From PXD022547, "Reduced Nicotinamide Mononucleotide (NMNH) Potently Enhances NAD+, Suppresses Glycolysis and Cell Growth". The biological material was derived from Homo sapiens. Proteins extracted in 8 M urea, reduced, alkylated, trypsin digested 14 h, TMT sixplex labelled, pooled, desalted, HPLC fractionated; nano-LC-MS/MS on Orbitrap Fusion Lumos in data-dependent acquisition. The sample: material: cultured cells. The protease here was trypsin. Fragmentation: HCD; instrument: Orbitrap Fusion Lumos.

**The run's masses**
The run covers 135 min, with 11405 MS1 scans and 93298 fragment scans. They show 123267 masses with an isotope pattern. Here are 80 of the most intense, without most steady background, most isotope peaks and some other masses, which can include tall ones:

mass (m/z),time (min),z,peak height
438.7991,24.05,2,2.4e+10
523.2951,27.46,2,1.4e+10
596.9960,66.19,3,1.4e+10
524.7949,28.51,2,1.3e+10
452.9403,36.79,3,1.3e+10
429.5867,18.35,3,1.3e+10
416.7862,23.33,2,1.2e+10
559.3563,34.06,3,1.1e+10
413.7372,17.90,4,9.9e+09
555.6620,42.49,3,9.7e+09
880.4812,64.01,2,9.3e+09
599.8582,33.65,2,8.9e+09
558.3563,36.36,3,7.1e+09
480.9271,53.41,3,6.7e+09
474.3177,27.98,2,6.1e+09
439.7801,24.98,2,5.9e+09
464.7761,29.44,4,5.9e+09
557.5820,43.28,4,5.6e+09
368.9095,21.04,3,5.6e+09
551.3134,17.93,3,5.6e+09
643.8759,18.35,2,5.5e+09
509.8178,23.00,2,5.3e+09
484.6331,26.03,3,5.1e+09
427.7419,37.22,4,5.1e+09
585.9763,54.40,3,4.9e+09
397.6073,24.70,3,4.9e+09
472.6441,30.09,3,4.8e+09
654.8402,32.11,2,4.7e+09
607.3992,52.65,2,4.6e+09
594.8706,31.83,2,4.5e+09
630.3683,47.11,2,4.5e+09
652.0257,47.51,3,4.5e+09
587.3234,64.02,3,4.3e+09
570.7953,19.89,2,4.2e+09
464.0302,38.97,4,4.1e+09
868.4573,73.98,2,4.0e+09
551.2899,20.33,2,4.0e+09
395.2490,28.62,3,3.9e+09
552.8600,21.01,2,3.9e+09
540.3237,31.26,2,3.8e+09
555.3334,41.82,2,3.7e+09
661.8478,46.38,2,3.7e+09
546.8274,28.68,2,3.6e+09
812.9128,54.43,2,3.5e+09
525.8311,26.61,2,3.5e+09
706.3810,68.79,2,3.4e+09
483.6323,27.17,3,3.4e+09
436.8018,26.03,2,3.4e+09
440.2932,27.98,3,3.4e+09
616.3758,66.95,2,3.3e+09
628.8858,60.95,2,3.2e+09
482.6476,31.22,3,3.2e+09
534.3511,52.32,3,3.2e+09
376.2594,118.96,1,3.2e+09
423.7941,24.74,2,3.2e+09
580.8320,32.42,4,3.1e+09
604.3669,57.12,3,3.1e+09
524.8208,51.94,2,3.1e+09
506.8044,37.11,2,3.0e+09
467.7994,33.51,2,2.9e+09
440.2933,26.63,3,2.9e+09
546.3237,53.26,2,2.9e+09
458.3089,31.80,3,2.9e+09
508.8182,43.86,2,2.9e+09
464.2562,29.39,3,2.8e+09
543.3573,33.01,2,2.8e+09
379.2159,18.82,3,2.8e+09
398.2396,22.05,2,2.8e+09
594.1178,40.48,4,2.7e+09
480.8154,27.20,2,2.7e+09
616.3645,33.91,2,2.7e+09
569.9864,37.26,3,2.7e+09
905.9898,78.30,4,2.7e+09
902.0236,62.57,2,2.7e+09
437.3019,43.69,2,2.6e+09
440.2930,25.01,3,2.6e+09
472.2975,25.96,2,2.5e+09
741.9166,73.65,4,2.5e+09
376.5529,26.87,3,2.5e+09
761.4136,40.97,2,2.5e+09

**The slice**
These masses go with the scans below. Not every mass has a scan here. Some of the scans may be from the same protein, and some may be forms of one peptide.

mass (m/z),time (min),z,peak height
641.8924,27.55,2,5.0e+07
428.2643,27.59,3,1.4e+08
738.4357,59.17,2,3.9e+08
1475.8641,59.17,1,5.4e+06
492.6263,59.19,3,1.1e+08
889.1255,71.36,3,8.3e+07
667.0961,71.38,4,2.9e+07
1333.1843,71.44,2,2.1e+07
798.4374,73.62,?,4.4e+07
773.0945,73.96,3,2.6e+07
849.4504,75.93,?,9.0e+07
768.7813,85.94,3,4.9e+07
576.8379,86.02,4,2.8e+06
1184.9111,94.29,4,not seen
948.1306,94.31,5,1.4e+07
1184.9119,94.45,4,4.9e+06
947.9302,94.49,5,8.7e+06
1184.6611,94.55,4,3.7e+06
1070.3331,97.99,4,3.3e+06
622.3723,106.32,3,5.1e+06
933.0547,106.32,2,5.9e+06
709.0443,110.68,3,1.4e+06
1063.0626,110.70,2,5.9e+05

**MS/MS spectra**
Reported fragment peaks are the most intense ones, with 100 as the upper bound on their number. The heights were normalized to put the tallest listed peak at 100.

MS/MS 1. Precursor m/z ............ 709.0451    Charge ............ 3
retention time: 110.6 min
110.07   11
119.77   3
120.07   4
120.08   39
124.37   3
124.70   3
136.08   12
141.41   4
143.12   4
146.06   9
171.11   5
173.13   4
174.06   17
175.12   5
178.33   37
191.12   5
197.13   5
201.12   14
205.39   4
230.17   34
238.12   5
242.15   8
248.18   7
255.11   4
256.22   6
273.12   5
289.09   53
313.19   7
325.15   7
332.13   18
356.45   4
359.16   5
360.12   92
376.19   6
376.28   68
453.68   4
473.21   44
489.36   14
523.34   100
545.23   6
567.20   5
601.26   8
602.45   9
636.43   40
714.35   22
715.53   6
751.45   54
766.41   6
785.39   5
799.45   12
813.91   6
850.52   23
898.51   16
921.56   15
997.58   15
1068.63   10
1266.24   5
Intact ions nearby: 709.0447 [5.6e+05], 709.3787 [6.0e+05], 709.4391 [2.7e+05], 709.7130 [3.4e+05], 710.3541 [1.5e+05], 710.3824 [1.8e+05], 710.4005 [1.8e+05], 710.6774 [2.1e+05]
Sequence: [Acetyl]-MDALQLANSAFAVDLFK[TMT6plex]
Assignment confidence: confident
From: Serpin B5 (SERPINB5, P36952)
Annotation: 120.08 immonium F; 143.12 internal-AV-CO; 146.06 a1; 171.11 internal-AV; 174.06 b1; 230.17 whole tag; 242.15 internal-LQ; 255.11 internal-ANS-H2O; 273.12 internal-ANS; 289.09 b2; 313.19 internal-ALQ; 332.13 a3; 360.12 b3; 376.28 y1; 473.21 b4; 523.34 y2; 601.26 b5; 636.43 y3; 714.35 b6; 751.45 y4; 785.39 b7; 850.52 y5; 921.56 y6; 1068.63 y7
Probably mixed in: [TMT6plex]-QAQIEVVPSASALIIK[TMT6plex] (3+), giving 489.36 y2; 602.45 y3; 799.45 b5; 898.51 b6; 997.58 b7

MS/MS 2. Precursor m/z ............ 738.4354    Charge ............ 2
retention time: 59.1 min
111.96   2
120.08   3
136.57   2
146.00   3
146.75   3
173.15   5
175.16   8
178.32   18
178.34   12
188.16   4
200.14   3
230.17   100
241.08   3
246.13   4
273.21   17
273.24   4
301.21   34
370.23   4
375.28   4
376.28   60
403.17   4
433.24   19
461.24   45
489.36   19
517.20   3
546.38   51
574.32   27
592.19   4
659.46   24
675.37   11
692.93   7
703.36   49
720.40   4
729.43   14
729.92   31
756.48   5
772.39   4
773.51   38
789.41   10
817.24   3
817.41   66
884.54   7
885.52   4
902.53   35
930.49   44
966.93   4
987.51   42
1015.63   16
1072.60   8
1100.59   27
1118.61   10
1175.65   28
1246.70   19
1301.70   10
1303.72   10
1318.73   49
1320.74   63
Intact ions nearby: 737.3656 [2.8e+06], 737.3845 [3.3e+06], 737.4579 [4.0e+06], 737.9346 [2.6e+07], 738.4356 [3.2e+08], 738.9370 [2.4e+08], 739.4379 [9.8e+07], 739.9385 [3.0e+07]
Sequence: [TMT6plex]-AC[Carbamidomethyl]LENLGLK[TMT6plex]
Assignment confidence: confident
From: Serpin B5 (SERPINB5, P36952)
Annotation: 230.17 whole tag; 273.21 a1; 301.21 b1; 376.28 y1; 403.17 internal-C[Carbamidomethyl]LE; 433.24 a2; 461.24 b2; 489.36 y2; 546.38 y3; 574.32 b3; 659.46 y4; 675.37 a4; 703.36 b4; 729.43 p-H2O 2+; 729.92 p-NH3 2+; 756.48 y5-NH3; 773.51 y5; 789.41 a5; 817.41 b5; 884.54 y6-H2O; 885.52 y6-NH3; 930.49 b6; 987.51 b7; 1015.63 y7; 1072.60 a8; 1100.59 b8; 1175.65 y8

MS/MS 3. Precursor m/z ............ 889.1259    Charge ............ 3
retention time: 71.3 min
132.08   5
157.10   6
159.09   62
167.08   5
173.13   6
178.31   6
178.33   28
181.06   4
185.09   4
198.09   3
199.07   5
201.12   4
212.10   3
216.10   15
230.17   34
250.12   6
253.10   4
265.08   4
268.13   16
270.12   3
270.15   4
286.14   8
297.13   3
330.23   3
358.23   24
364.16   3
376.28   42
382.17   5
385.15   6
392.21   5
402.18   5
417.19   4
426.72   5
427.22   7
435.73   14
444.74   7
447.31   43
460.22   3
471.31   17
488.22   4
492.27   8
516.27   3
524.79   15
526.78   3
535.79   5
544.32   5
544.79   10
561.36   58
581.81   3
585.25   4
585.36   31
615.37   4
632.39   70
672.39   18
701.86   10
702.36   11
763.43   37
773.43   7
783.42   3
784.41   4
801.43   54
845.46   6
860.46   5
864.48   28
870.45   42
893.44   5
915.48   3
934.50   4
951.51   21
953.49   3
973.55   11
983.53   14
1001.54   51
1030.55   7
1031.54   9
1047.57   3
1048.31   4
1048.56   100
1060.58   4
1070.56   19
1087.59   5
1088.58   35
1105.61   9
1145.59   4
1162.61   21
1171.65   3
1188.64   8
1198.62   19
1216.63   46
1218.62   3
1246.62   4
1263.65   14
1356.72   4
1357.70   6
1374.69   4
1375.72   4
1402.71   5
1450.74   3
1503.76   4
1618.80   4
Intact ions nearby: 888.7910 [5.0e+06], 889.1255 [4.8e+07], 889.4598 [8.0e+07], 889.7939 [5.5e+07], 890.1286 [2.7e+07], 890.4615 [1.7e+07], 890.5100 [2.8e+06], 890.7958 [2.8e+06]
Sequence: [TMT6plex]-QLNSESLSQWTNPSTMANAK[TMT6plex]
Assignment confidence: confident
From: Serpin B5 (SERPINB5, P36952)
Annotation: 157.10 internal-PS-CO; 159.09 immonium W; 167.08 internal-PS-H2O; 173.13 internal-SL-CO; 185.09 internal-PS; 198.09 internal-SQ-H2O; 201.12 internal-SL; 212.10 internal-NP; 216.10 internal-SQ; 230.17 whole tag; 268.13 internal-PST-H2O; 286.14 internal-PST; 330.23 a1; 358.23 b1; 376.28 y1; 402.18 internal-SQW; 447.31 y2; 471.31 b2; 488.22 internal-PSTMA; 516.27 y8-NH3 2+; 524.79 y8 2+; 561.36 y3; 581.81 y9 2+; 585.36 b3; 632.39 y4; 672.39 b4; 763.43 y5; 773.43 a5; 783.42 b5-H2O; 801.43 b5; 864.48 y6; 870.45 b6-H2O; 951.51 y7; 973.55 a7; 983.53 b7-H2O; 1001.54 b7; 1030.55 y8-H2O; 1031.54 y8-NH3; 1048.56 y8; 1060.58 a8; 1070.56 b8-H2O; 1088.58 b8; 1145.59 y9-NH3; 1162.61 y9; 1188.64 a9; 1198.62 b9-H2O; 1216.63 b9; 1246.62 y10-NH3; 1263.65 y10; 1402.71 b10; 1503.76 b11

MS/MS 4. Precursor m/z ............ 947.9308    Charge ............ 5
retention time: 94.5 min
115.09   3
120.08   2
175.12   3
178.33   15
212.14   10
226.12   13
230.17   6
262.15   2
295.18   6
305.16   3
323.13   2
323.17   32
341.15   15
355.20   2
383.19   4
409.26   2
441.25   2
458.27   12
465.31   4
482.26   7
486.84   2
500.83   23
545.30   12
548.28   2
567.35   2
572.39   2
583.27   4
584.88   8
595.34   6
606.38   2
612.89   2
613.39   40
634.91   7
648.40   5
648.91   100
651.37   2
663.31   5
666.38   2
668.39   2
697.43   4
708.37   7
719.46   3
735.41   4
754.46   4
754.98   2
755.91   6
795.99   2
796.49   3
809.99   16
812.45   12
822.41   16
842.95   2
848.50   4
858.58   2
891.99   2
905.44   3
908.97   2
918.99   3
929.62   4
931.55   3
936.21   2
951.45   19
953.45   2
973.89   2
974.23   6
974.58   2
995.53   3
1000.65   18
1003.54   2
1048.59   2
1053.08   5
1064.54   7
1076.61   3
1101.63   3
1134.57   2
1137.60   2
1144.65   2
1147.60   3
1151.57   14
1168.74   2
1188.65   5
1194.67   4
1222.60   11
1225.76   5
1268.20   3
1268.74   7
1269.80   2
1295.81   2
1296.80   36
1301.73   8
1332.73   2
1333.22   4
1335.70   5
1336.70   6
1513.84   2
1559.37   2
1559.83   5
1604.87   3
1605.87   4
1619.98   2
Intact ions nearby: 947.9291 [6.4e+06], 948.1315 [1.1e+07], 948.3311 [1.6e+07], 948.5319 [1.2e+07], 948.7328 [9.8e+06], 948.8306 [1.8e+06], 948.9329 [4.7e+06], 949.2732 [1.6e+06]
Sequence: [TMT6plex]-VK[TMT6plex]ATAAPAGAPPQPQDLEFTK[TMT6plex]LPN[Deamidated]GLVIASLENYSPVSR
Assignment confidence: fairly confident
From: Cytochrome b-c1 complex subunit 2, mitochondrial (UQCRC2, P22695)
Annotation: 120.08 immonium F; 175.12 y1; 226.12 internal-PQ; 230.17 whole tag; 262.15 y2; 323.17 internal-PPQ; 341.15 internal-PQD; 383.19 internal-LPN[Deamidated]G; 441.25 y4-NH3; 458.27 y4; 465.31 b5 2+; 482.26 internal-PN[Deamidated]GLV; 500.83 b6 2+; 545.30 y5; 548.28 internal-PPQPQ; 572.39 internal-TK[TMT6plex]L; 583.27 internal-PQDLE; 584.88 b8 2+; 595.34 internal-PN[Deamidated]GLVI; 606.38 internal-FTK[TMT6plex]; 613.39 b9 2+; 648.91 b10 2+; 663.31 internal-PPQPQD; 697.43 b11 2+; 708.37 y6; 809.99 b13 2+; 822.41 y7; 858.58 b4; 908.97 y17 2+; 929.62 b5; 936.21 b21 3+; 951.45 y8; 973.89 b22 3+; 974.23 b22 3+ M+1; 1000.65 b6; 1064.54 y9; 1151.57 y10; 1168.74 b8; 1194.67 y20 2+; 1222.60 y11; 1225.76 b9; 1268.20 y21 2+; 1296.80 b10; 1332.73 y22 2+; 1333.22 y22 2+ M+1; 1335.70 y12; 1336.70 y12 M+1; 1604.87 y15; 1605.87 y15 M+1

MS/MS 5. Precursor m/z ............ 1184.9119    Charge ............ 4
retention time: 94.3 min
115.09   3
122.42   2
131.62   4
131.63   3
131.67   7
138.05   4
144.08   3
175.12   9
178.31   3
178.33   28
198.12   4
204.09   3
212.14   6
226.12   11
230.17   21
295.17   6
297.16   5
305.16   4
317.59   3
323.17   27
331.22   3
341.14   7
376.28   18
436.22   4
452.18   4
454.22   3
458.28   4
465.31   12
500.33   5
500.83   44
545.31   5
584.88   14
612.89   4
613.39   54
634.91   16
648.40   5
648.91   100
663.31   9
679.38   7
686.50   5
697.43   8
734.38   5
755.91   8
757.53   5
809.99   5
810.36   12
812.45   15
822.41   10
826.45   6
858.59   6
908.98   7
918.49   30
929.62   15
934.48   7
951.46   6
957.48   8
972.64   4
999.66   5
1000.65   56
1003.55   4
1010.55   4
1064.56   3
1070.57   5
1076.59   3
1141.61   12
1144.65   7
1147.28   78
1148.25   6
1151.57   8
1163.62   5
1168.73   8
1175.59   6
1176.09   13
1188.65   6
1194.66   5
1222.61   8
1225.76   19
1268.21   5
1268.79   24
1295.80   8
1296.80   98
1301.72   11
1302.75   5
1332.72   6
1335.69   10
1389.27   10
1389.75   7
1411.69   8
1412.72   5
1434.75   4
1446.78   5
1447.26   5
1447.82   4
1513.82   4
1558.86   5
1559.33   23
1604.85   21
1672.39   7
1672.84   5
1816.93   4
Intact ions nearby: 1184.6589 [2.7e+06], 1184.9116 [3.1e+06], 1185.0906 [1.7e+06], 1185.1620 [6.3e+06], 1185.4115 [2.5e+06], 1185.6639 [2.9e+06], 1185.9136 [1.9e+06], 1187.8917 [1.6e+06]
Sequence: [TMT6plex]-VK[TMT6plex]ATAAPAGAPPQPQDLEFTK[TMT6plex]LPN[Deamidated]GLVIASLENYSPVSR as its M+1 isotope
Assignment confidence: fairly confident
From: Cytochrome b-c1 complex subunit 2, mitochondrial (UQCRC2, P22695)
Annotation: 175.12 y1; 198.12 internal-PQ-CO; 226.12 internal-PQ; 230.17 whole tag; 297.16 internal-APAG; 323.17 internal-PPQ; 341.14 internal-PQD; 458.28 y4; 465.31 b5 2+; 500.83 b6 2+; 545.31 y5; 584.88 b8 2+; 613.39 b9 2+; 648.91 b10 2+; 663.31 internal-PPQPQD; 686.50 b2; 697.43 b11 2+; 757.53 b3; 809.99 b13 2+; 822.41 y7; 858.59 b4; 908.98 y17 2+; 929.62 b5; 951.46 y8; 1000.65 b6; 1147.28 y29 3+; 1151.57 y10; 1168.73 b8; 1194.66 y20 2+; 1222.61 y11; 1225.76 b9; 1268.21 y21 2+; 1296.80 b10; 1332.72 y22 2+; 1335.69 y12; 1389.27 y23 2+; 1434.75 y13; 1446.78 y24 2+; 1559.33 y26 2+; 1604.85 y15; 1816.93 y17

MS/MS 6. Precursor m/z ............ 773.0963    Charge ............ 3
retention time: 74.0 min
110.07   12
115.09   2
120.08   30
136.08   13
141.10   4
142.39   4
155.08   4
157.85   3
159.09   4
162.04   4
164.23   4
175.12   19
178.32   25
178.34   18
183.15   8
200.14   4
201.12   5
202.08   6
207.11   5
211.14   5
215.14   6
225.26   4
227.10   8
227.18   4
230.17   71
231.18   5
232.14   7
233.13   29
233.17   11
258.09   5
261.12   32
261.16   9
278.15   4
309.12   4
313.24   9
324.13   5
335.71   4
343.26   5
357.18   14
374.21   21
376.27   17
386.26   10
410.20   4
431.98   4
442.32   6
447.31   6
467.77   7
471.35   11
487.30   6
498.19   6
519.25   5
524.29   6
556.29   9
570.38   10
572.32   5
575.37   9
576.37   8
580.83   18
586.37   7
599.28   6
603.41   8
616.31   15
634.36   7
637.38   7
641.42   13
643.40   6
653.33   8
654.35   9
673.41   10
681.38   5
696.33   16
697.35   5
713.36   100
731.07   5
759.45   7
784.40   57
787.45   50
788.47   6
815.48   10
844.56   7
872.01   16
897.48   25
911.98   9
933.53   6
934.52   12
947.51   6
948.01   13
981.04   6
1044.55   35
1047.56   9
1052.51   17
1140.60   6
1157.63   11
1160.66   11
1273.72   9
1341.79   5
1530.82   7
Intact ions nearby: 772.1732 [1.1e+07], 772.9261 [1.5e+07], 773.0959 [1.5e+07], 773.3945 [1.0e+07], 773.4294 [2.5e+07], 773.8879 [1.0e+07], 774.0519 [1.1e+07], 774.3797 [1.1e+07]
Sequence: NSDLK[TMT6plex]PYIIFIAPPSQER
Assignment confidence: confident
From: Protein PALS1 (PALS1, Q8N3R9)
Annotation: 120.08 immonium F; 136.08 immonium Y; 175.12 y1; 202.08 b2; 230.17 whole tag; 231.18 whole tag M+1; 233.13 internal-PY-CO; 261.12 internal-PY; 357.18 y6 2+; 374.21 internal-PYI; 410.20 internal-PPSQ; 471.35 internal-LK[TMT6plex]; 519.25 y4; 524.29 b7 2+; 572.32 b8-NH3 2+; 580.83 b8 2+; 599.28 y5-NH3; 616.31 y5; 634.36 internal-PYIIF; 637.38 b9 2+; 673.41 internal-SDLK[TMT6plex]; 696.33 y6-NH3; 713.36 y6; 784.40 y7; 787.45 b5; 897.48 y8; 934.52 b15-H2O 2+; 1044.55 y9; 1047.56 b7; 1140.60 y10-NH3; 1157.63 y10; 1160.66 b8; 1273.72 b9; 1530.82 y13

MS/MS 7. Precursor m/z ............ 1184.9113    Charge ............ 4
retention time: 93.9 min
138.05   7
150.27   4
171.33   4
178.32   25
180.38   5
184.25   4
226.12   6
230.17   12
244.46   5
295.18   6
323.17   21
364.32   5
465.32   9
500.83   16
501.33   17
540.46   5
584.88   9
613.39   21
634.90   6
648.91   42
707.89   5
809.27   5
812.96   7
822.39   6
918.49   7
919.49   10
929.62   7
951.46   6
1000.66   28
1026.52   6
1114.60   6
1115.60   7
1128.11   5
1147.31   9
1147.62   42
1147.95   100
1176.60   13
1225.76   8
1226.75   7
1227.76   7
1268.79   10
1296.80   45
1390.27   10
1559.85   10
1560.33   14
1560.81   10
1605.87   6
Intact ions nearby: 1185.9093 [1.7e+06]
Sequence: [TMT6plex]-VK[TMT6plex]ATAAPAGAPPQPQDLEFTK[TMT6plex]LPN[Deamidated]GLVIASLENYSPVSR as its M+1 isotope
Assignment confidence: tentative
From: Cytochrome b-c1 complex subunit 2, mitochondrial (UQCRC2, P22695), if the peptide is right
Annotation: 226.12 internal-PAG; 230.17 whole tag; 323.17 internal-PPQ; 465.32 b5 2+; 500.83 b6 2+; 501.33 b6 2+ M+1; 584.88 b8 2+; 613.39 b9 2+; 648.91 b10 2+; 929.62 b5; 951.46 y8; 1000.66 b6; 1225.76 b9; 1296.80 b10

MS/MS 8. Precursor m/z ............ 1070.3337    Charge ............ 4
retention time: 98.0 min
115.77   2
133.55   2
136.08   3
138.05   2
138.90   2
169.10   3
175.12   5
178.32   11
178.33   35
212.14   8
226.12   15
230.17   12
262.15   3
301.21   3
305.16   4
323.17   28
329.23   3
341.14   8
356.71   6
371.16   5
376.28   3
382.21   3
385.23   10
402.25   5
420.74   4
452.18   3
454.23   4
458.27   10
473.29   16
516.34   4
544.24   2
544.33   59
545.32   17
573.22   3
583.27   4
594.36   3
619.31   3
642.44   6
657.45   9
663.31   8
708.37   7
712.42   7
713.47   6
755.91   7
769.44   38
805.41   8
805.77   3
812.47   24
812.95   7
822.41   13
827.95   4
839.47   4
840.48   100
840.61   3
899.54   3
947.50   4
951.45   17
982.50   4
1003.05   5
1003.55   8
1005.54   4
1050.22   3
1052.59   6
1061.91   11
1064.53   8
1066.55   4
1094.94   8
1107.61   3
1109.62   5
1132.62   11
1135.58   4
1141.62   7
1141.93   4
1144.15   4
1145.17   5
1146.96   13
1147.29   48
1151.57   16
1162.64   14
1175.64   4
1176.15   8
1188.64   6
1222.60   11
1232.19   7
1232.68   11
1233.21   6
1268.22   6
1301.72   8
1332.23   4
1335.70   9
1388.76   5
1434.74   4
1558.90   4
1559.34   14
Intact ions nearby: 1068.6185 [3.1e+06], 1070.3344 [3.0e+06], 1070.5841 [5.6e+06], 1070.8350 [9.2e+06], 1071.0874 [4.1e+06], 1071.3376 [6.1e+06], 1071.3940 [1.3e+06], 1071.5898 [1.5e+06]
Relative to scan 4, the neutral mass is about 457.31 Da lighter. Recurring here: that scan's y4, y6, y7, y8, y9, y10, y11 and y12.
Sequence: [TMT6plex]-ATAAPAGAPPQPQDLEFTK[TMT6plex]LPNGLVIASLENYSPVSR
Assignment confidence: confident
From: Cytochrome b-c1 complex subunit 2, mitochondrial (UQCRC2, P22695)
Annotation: 136.08 immonium Y; 169.10 internal-AP; 175.12 y1; 226.12 internal-PQ; 230.17 whole tag; 262.15 y2; 301.21 b1; 323.17 internal-PPQ; 341.14 internal-PQD; 402.25 b2; 454.23 internal-PQDL; 458.27 y4; 473.29 b3; 516.34 a4; 544.33 b4; 583.27 internal-PQDLE; 594.36 internal-PNGLVI; 663.31 internal-PPQPQD; 708.37 y6; 712.42 b6; 769.44 b7; 822.41 y7; 840.48 b8; 951.45 y8; 1064.53 y9; 1146.96 y29 3+; 1147.29 y29 3+ M+1; 1151.57 y10; 1162.64 b11; 1175.64 b19 2+; 1176.15 b19 2+ M+1; 1222.60 y11; 1232.19 b20 2+; 1232.68 b20 2+ M+1; 1332.23 y22 2+; 1335.70 y12; 1388.76 y23 2+; 1434.74 y13

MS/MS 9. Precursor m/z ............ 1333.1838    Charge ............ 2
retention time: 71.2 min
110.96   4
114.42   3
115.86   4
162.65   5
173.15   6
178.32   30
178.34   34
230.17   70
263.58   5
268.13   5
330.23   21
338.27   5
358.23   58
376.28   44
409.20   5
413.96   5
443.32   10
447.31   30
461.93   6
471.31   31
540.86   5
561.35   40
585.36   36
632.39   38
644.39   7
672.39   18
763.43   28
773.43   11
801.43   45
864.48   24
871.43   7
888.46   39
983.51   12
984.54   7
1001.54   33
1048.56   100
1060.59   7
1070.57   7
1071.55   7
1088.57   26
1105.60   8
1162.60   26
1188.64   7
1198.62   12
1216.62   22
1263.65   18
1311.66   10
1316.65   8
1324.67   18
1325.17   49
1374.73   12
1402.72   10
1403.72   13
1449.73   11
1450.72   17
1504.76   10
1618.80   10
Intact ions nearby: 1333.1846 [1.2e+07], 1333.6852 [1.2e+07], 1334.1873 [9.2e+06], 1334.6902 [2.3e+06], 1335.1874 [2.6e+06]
The same neutral mass as scan 3, in a different charge state and at about the same time. Shared peaks include scan 3's y2, y3, y4, y5, y6, y8, y9 and y10.
Sequence: [TMT6plex]-QLNSESLSQWTNPSTMANAK[TMT6plex]
Assignment confidence: confident
From: Serpin B5 (SERPINB5, P36952)
Annotation: 230.17 whole tag; 330.23 a1; 358.23 b1; 376.28 y1; 443.32 a2; 447.31 y2; 471.31 b2; 561.35 y3; 585.36 b3; 632.39 y4; 644.39 a4; 672.39 b4; 763.43 y5; 773.43 a5; 801.43 b5; 864.48 y6; 871.43 b6-NH3; 888.46 b6; 1001.54 b7; 1048.56 y8; 1070.57 b8-H2O; 1071.55 b8-NH3; 1088.57 b8; 1162.60 y9; 1188.64 a9; 1198.62 b9-H2O; 1216.62 b9; 1263.65 y10; 1324.67 p-NH3 2+; 1325.17 p-NH3 2+ M+1; 1402.72 b10; 1403.72 b10 M+1; 1449.73 y11; 1450.72 y11 M+1

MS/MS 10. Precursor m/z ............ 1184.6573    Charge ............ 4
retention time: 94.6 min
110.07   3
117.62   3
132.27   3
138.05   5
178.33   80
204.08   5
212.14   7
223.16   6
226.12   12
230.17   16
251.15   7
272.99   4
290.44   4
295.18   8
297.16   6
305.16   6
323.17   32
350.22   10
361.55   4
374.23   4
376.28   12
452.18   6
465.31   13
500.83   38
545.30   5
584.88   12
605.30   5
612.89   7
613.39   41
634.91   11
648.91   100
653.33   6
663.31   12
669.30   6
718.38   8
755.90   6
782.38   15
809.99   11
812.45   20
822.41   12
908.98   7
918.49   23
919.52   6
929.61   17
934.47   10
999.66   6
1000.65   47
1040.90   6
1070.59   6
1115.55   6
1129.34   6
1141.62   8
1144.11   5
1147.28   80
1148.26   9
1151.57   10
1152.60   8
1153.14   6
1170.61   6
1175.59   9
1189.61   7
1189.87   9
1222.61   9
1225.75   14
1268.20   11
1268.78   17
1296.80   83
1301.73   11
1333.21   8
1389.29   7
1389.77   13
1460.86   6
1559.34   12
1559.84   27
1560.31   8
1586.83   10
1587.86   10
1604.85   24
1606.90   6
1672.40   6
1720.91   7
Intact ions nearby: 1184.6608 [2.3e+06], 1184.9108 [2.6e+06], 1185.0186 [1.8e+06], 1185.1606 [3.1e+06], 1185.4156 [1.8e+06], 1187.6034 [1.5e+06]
The same neutral mass as scan 4, in a different charge state and at about the same time. Shared peaks include that scan's b13 2+, y5, y7, y10, y11, y15, y17 2+ and y21 2+.
Sequence: [TMT6plex]-VK[TMT6plex]ATAAPAGAPPQPQDLEFTK[TMT6plex]LPN[Deamidated]GLVIASLENYSPVSR
Assignment confidence: fairly confident
From: Cytochrome b-c1 complex subunit 2, mitochondrial (UQCRC2, P22695)
Annotation: 226.12 internal-PQ; 230.17 whole tag; 297.16 internal-APAG; 323.17 internal-PPQ; 465.31 b5 2+; 500.83 b6 2+; 545.30 y5; 584.88 b8 2+; 613.39 b9 2+; 648.91 b10 2+; 663.31 internal-PPQPQD; 809.99 b13 2+; 822.41 y7; 908.98 y17 2+; 929.61 b5; 1000.65 b6; 1147.28 y29 3+; 1151.57 y10; 1222.61 y11; 1225.75 b9; 1268.20 y21 2+; 1296.80 b10; 1389.29 y23 2+; 1559.34 y26 2+; 1559.84 y26 2+ M+1; 1586.83 y15-H2O; 1587.86 y15-NH3; 1604.85 y15

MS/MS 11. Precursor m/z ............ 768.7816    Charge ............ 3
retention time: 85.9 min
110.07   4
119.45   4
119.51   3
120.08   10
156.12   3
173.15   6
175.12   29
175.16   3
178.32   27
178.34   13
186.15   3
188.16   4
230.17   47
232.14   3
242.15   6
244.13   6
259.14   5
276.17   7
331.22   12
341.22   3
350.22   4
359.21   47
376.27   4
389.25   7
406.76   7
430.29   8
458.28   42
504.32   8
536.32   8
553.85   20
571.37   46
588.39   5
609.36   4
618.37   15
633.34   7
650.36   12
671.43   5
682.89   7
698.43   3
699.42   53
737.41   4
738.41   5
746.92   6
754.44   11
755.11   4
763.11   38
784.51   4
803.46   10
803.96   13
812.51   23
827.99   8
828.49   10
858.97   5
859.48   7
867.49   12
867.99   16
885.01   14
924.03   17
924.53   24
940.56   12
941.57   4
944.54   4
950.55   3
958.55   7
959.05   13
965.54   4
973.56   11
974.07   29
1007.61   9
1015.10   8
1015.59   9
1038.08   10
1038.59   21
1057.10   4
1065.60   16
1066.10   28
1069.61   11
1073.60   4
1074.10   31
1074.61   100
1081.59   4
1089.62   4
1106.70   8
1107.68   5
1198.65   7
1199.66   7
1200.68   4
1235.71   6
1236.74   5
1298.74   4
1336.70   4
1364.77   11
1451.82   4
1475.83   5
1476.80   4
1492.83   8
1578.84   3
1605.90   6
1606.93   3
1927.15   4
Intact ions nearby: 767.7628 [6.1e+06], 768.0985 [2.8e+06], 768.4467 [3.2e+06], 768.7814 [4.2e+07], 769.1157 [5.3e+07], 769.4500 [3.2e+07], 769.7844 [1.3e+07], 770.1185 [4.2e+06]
Sequence: [TMT6plex]-EVLQLQEEVK[TMT6plex]NFITR
Assignment confidence: confident
From: Small ribosomal subunit protein mS26 (MRPS26, Q9BYN8)
Annotation: 120.08 immonium F; 175.12 y1; 230.17 whole tag; 242.15 internal-LQ; 259.14 y2-NH3; 276.17 y2; 331.22 a1; 341.22 internal-VLQ; 359.21 b1; 389.25 y3; 430.29 a2; 458.28 b2; 504.32 y6 2+; 536.32 y4; 553.85 y7 2+; 571.37 b3; 609.36 y8-H2O 2+; 618.37 y8 2+; 633.34 y5-NH3; 650.36 y5; 671.43 a4; 682.89 y9 2+; 699.42 b4; 738.41 y10-NH3 2+; 746.92 y10 2+; 763.11 p-NH3 3+; 784.51 a5; 803.46 y11 2+; 803.96 y11 2+ M+1; 812.51 b5; 827.99 b10 2+; 828.49 b10 2+ M+1; 858.97 y12-NH3 2+; 859.48 y12-NH3 2+ M+1; 867.49 y12 2+; 867.99 y12 2+ M+1; 885.01 b11 2+; 924.03 y13 2+; 924.53 y13 2+ M+1; 940.56 b6; 958.55 b12 2+; 959.05 b12 2+ M+1; 973.56 y14 2+; 1007.61 y6; 1015.10 b13 2+; 1057.10 b14-NH3 2+; 1065.60 b14 2+; 1066.10 b14 2+ M+1; 1069.61 b7; 1106.70 y7; 1198.65 b8; 1199.66 b8 M+1; 1235.71 y8; 1364.77 y9; 1492.83 y10; 1605.90 y11

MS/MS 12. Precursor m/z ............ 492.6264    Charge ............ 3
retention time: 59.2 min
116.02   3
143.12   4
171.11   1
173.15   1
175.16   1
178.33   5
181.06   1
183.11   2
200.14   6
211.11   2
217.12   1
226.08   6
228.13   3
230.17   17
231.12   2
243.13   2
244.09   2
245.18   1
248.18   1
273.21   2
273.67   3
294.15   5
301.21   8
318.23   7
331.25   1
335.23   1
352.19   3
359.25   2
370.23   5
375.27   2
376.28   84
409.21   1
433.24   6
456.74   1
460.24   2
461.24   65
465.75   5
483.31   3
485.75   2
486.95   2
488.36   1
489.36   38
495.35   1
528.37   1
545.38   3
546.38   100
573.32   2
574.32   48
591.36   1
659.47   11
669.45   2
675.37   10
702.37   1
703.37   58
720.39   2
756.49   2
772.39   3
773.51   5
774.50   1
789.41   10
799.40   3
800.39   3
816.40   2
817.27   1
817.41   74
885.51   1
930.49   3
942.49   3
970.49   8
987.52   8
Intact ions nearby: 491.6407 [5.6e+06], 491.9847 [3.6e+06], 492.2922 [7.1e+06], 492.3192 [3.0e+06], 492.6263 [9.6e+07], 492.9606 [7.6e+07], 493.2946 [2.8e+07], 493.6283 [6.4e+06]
Same neutral mass as scan 2, in a different charge state and at about the same time. Recurring here: scan 2's b5, b6, b7, y1, y2, y3, y4 and y5.
Sequence: [TMT6plex]-AC[Carbamidomethyl]LENLGLK[TMT6plex]
Assignment confidence: confident
From: Serpin B5 (SERPINB5, P36952)
Annotation: 143.12 internal-LG-CO; 171.11 internal-LG; 200.14 internal-NL-CO; 226.08 internal-EN-H2O; 228.13 internal-NL; 230.17 whole tag; 243.13 internal-LE; 244.09 internal-EN; 245.18 y2 2+; 273.21 a1; 301.21 b1; 359.25 y1-NH3; 376.28 y1; 433.24 a2; 461.24 b2; 486.95 p-NH3 3+; 489.36 y2; 528.37 y3-H2O; 546.38 y3; 574.32 b3; 659.47 y4; 675.37 a4; 703.37 b4; 756.49 y5-NH3; 773.51 y5; 789.41 a5; 799.40 b5-H2O; 800.39 b5-NH3; 817.41 b5; 930.49 b6; 970.49 b7-NH3; 987.52 b7

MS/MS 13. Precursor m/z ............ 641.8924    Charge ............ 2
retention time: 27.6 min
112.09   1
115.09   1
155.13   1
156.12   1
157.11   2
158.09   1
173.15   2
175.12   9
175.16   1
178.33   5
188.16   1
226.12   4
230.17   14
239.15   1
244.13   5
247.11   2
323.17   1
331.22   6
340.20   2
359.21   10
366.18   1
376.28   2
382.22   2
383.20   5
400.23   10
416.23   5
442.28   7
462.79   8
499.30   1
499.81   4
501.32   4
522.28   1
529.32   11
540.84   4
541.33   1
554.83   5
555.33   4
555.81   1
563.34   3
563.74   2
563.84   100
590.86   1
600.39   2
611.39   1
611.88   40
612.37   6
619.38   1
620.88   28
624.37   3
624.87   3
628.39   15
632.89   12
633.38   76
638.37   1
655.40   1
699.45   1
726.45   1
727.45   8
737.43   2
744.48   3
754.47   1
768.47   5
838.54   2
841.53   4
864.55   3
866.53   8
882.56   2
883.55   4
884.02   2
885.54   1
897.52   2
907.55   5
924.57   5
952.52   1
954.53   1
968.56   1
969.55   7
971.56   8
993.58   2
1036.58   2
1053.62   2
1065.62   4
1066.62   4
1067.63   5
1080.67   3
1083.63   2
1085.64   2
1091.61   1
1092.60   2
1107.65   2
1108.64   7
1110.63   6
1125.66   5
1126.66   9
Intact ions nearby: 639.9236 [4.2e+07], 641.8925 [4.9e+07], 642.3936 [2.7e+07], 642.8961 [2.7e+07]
Sequence: [TMT6plex]-EGLVVRPQR
Assignment confidence: confident
From: Small ribosomal subunit protein mS26 (MRPS26, Q9BYN8)
Annotation: 112.09 immonium R-NH3; 157.11 y1-H2O; 158.09 y1-NH3; 175.12 y1; 230.17 whole tag; 331.22 a1; 359.21 b1; 382.22 y3-H2O; 383.20 y3-NH3; 400.23 y3; 416.23 b2; 442.28 b6 2+; 462.79 y8 2+; 501.32 a3; 529.32 b3; 554.83 b8 2+; 600.39 a4; 628.39 b4; 632.89 p-H2O 2+; 633.38 p-NH3 2+; 638.37 y5-NH3; 655.40 y5; 727.45 b5; 737.43 y6-NH3; 754.47 y6; 866.53 b6-NH3; 883.55 b6; 907.55 y8-NH3; 924.57 y8

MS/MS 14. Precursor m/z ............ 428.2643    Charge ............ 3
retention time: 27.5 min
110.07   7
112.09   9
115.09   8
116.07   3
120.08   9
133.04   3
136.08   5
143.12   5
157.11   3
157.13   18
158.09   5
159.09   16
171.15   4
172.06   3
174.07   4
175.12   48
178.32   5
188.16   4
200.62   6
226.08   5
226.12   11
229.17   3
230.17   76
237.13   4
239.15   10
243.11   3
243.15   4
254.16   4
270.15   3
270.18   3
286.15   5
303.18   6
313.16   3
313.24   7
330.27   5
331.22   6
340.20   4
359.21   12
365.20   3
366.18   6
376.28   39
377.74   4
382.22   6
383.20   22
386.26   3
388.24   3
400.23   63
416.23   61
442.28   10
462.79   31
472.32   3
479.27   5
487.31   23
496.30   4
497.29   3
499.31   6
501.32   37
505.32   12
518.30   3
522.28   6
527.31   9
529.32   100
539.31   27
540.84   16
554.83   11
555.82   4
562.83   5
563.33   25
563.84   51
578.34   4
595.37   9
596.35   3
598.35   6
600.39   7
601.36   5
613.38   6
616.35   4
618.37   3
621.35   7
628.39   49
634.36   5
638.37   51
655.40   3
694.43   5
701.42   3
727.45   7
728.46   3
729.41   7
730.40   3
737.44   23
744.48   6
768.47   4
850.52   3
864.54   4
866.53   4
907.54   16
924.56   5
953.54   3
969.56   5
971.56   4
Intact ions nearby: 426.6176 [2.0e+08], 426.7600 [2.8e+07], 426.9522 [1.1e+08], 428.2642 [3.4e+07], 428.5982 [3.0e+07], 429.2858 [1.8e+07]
Same neutral mass as scan 13, in a different charge state and at about the same time. The peaks in common include that scan's b3, b4, b5, b6 2+, y1, y3, y5 and y8 2+.
Sequence: [TMT6plex]-EGLVVRPQR
Assignment confidence: confident
From: Small ribosomal subunit protein mS26 (MRPS26, Q9BYN8)
Annotation: 112.09 immonium R-NH3; 157.11 y1-H2O; 158.09 y1-NH3; 175.12 y1; 200.62 y3 2+; 226.12 internal-PQ; 230.17 whole tag; 254.16 internal-RP; 270.15 y4-NH3 2+; 270.18 internal-GLV; 286.15 y2-NH3; 303.18 y2; 331.22 a1; 359.21 b1; 377.74 y6 2+; 382.22 y3-H2O; 383.20 y3-NH3; 388.24 a2; 400.23 y3; 416.23 b2; 442.28 b6 2+; 462.79 y8 2+; 501.32 a3; 529.32 b3; 539.31 y4-NH3; 600.39 a4; 628.39 b4; 638.37 y5-NH3; 655.40 y5; 727.45 b5; 737.44 y6-NH3; 850.52 y7-NH3; 866.53 b6-NH3; 907.54 y8-NH3

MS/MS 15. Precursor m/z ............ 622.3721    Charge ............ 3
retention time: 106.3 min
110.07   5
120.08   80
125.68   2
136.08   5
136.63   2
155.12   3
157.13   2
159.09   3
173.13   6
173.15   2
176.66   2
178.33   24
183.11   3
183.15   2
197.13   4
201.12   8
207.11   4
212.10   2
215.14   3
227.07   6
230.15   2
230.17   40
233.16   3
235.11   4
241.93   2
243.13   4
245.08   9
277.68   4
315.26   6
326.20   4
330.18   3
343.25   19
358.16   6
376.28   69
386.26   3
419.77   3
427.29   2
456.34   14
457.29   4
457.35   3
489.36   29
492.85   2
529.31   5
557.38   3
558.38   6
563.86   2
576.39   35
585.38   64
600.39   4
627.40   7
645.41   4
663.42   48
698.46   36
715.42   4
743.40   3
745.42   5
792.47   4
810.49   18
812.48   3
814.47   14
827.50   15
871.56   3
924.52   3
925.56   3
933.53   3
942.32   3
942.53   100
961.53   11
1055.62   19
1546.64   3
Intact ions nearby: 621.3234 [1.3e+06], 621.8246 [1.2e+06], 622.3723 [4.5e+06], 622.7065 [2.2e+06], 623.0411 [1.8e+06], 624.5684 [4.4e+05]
Sequence: [TMT6plex]-ILEIEDLFSSLK[TMT6plex]
Assignment confidence: confident
From: Protein PALS1 (PALS1, Q8N3R9)
Annotation: 120.08 immonium F; 173.13 internal-SL-CO; 183.11 internal-SL-H2O; 201.12 internal-SL; 207.11 internal-FS-CO; 215.14 internal-LE-CO; 227.07 internal-ED-H2O; 230.17 whole tag; 235.11 internal-FS; 243.13 internal-LE; 245.08 internal-ED; 315.26 a1; 343.25 b1; 358.16 internal-IED; 376.28 y1; 456.34 b2; 489.36 y2; 557.38 a3; 558.38 y3-H2O; 576.39 y3; 585.38 b3; 645.41 y4-H2O; 663.42 y4; 698.46 b4; 810.49 y5; 827.50 b5; 924.52 b6-H2O; 942.53 b6; 1055.62 b7

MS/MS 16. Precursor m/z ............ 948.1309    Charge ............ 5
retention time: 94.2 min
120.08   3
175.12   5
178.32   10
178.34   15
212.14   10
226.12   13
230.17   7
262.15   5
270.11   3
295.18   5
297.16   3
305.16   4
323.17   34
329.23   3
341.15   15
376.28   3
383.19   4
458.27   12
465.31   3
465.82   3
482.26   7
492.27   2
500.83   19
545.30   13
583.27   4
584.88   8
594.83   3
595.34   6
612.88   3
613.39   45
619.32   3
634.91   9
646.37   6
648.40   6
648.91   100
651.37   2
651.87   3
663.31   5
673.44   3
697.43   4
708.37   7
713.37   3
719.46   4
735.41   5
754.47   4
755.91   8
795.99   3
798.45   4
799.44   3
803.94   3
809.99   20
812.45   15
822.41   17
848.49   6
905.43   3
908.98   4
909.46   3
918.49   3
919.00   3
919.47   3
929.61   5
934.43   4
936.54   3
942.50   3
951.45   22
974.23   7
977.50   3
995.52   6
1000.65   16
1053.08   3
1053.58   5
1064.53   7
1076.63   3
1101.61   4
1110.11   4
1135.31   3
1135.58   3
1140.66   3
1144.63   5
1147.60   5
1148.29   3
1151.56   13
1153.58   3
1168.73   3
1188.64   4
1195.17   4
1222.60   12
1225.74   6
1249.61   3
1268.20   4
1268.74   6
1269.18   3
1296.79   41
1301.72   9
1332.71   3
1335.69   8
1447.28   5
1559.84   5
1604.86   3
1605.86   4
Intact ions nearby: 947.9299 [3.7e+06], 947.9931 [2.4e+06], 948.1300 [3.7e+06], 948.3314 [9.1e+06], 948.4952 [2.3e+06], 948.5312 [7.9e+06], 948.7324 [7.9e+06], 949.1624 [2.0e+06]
Sequence: [TMT6plex]-VK[TMT6plex]ATAAPAGAPPQPQDLEFTK[TMT6plex]LPN[Deamidated]GLVIASLENYSPVSR as its M+1 isotope
Assignment confidence: fairly confident
From: Cytochrome b-c1 complex subunit 2, mitochondrial (UQCRC2, P22695)
Annotation: 120.08 immonium F; 175.12 y1; 226.12 internal-PQ; 230.17 whole tag; 262.15 y2; 270.11 internal-PN[Deamidated]G; 323.17 internal-PPQ; 329.23 b1; 341.15 internal-PQD; 383.19 internal-LPN[Deamidated]G; 458.27 y4; 465.31 b5 2+; 465.82 b5 2+ M+1; 482.26 internal-PN[Deamidated]GLV; 500.83 b6 2+; 545.30 y5; 583.27 internal-PQDLE; 584.88 b8 2+; 613.39 b9 2+; 648.91 b10 2+; 663.31 internal-PPQPQD; 697.43 b11 2+; 708.37 y6; 719.46 internal-FTK[TMT6plex]L; 809.99 b13 2+; 822.41 y7; 908.98 y17 2+; 929.61 b5; 934.43 y8-NH3; 951.45 y8; 1000.65 b6; 1064.53 y9; 1151.56 y10; 1168.73 b8; 1222.60 y11; 1225.74 b9; 1268.20 y21 2+; 1296.79 b10; 1332.71 y22 2+; 1335.69 y12; 1604.86 y15; 1605.86 y15 M+1

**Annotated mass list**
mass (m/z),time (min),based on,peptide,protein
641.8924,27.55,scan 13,[TMT6plex]-EGLVVRPQR,MRPS26
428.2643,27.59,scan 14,[TMT6plex]-EGLVVRPQR,MRPS26
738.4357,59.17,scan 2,[TMT6plex]-AC[Carbamidomethyl]LENLGLK[TMT6plex],SERPINB5
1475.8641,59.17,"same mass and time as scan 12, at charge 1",[TMT6plex]-AC[Carbamidomethyl]LENLGLK[TMT6plex],SERPINB5
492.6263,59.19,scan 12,[TMT6plex]-AC[Carbamidomethyl]LENLGLK[TMT6plex],SERPINB5
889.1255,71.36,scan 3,[TMT6plex]-QLNSESLSQWTNPSTMANAK[TMT6plex],SERPINB5
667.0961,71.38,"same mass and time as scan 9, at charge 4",[TMT6plex]-QLNSESLSQWTNPSTMANAK[TMT6plex],SERPINB5
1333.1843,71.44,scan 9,[TMT6plex]-QLNSESLSQWTNPSTMANAK[TMT6plex],SERPINB5
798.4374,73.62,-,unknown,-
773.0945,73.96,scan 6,NSDLK[TMT6plex]PYIIFIAPPSQER,PALS1
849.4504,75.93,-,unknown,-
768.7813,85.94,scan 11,[TMT6plex]-EVLQLQEEVK[TMT6plex]NFITR,MRPS26
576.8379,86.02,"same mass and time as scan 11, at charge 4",[TMT6plex]-EVLQLQEEVK[TMT6plex]NFITR,MRPS26
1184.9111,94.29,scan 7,[TMT6plex]-VK[TMT6plex]ATAAPAGAPPQPQDLEFTK[TMT6plex]LPN[Deamidated]GLVIASLENYSPVSR as its M+1 isotope (uncertain),"UQCRC2, if the peptide is right"
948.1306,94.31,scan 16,[TMT6plex]-VK[TMT6plex]ATAAPAGAPPQPQDLEFTK[TMT6plex]LPN[Deamidated]GLVIASLENYSPVSR as its M+1 isotope,UQCRC2
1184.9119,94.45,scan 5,[TMT6plex]-VK[TMT6plex]ATAAPAGAPPQPQDLEFTK[TMT6plex]LPN[Deamidated]GLVIASLENYSPVSR as its M+1 isotope,UQCRC2
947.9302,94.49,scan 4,[TMT6plex]-VK[TMT6plex]ATAAPAGAPPQPQDLEFTK[TMT6plex]LPN[Deamidated]GLVIASLENYSPVSR,UQCRC2
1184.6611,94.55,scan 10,[TMT6plex]-VK[TMT6plex]ATAAPAGAPPQPQDLEFTK[TMT6plex]LPN[Deamidated]GLVIASLENYSPVSR,UQCRC2
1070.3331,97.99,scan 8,[TMT6plex]-ATAAPAGAPPQPQDLEFTK[TMT6plex]LPNGLVIASLENYSPVSR,UQCRC2
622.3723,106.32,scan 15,[TMT6plex]-ILEIEDLFSSLK[TMT6plex],PALS1
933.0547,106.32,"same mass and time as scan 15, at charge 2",[TMT6plex]-ILEIEDLFSSLK[TMT6plex],PALS1
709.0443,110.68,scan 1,[Acetyl]-MDALQLANSAFAVDLFK[TMT6plex],SERPINB5
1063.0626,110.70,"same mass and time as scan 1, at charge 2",[Acetyl]-MDALQLANSAFAVDLFK[TMT6plex],SERPINB5

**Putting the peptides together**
- Scans 1, 2, 3, 9 and 12: 3 peptides of Serpin B5 (SERPINB5, P36952). These scans cover residues 1-17, 249-268 and 286-294 of its 375 residues.
- Scans 4, 5, 8, 10 and 16: 2 peptides of Cytochrome b-c1 complex subunit 2, mitochondrial (UQCRC2, P22695). These scans cover residues 22-60 of its 453 residues. Scan 7 may belong here too.
- Scans 6 and 15: 2 peptides of Protein PALS1 (PALS1, Q8N3R9). These scans cover residues 121-132 and 587-604 of its 675 residues.
- Scans 11, 13 and 14: 2 peptides of Small ribosomal subunit protein mS26 (MRPS26, Q9BYN8). These scans cover residues 156-170 and 194-202 of its 205 residues.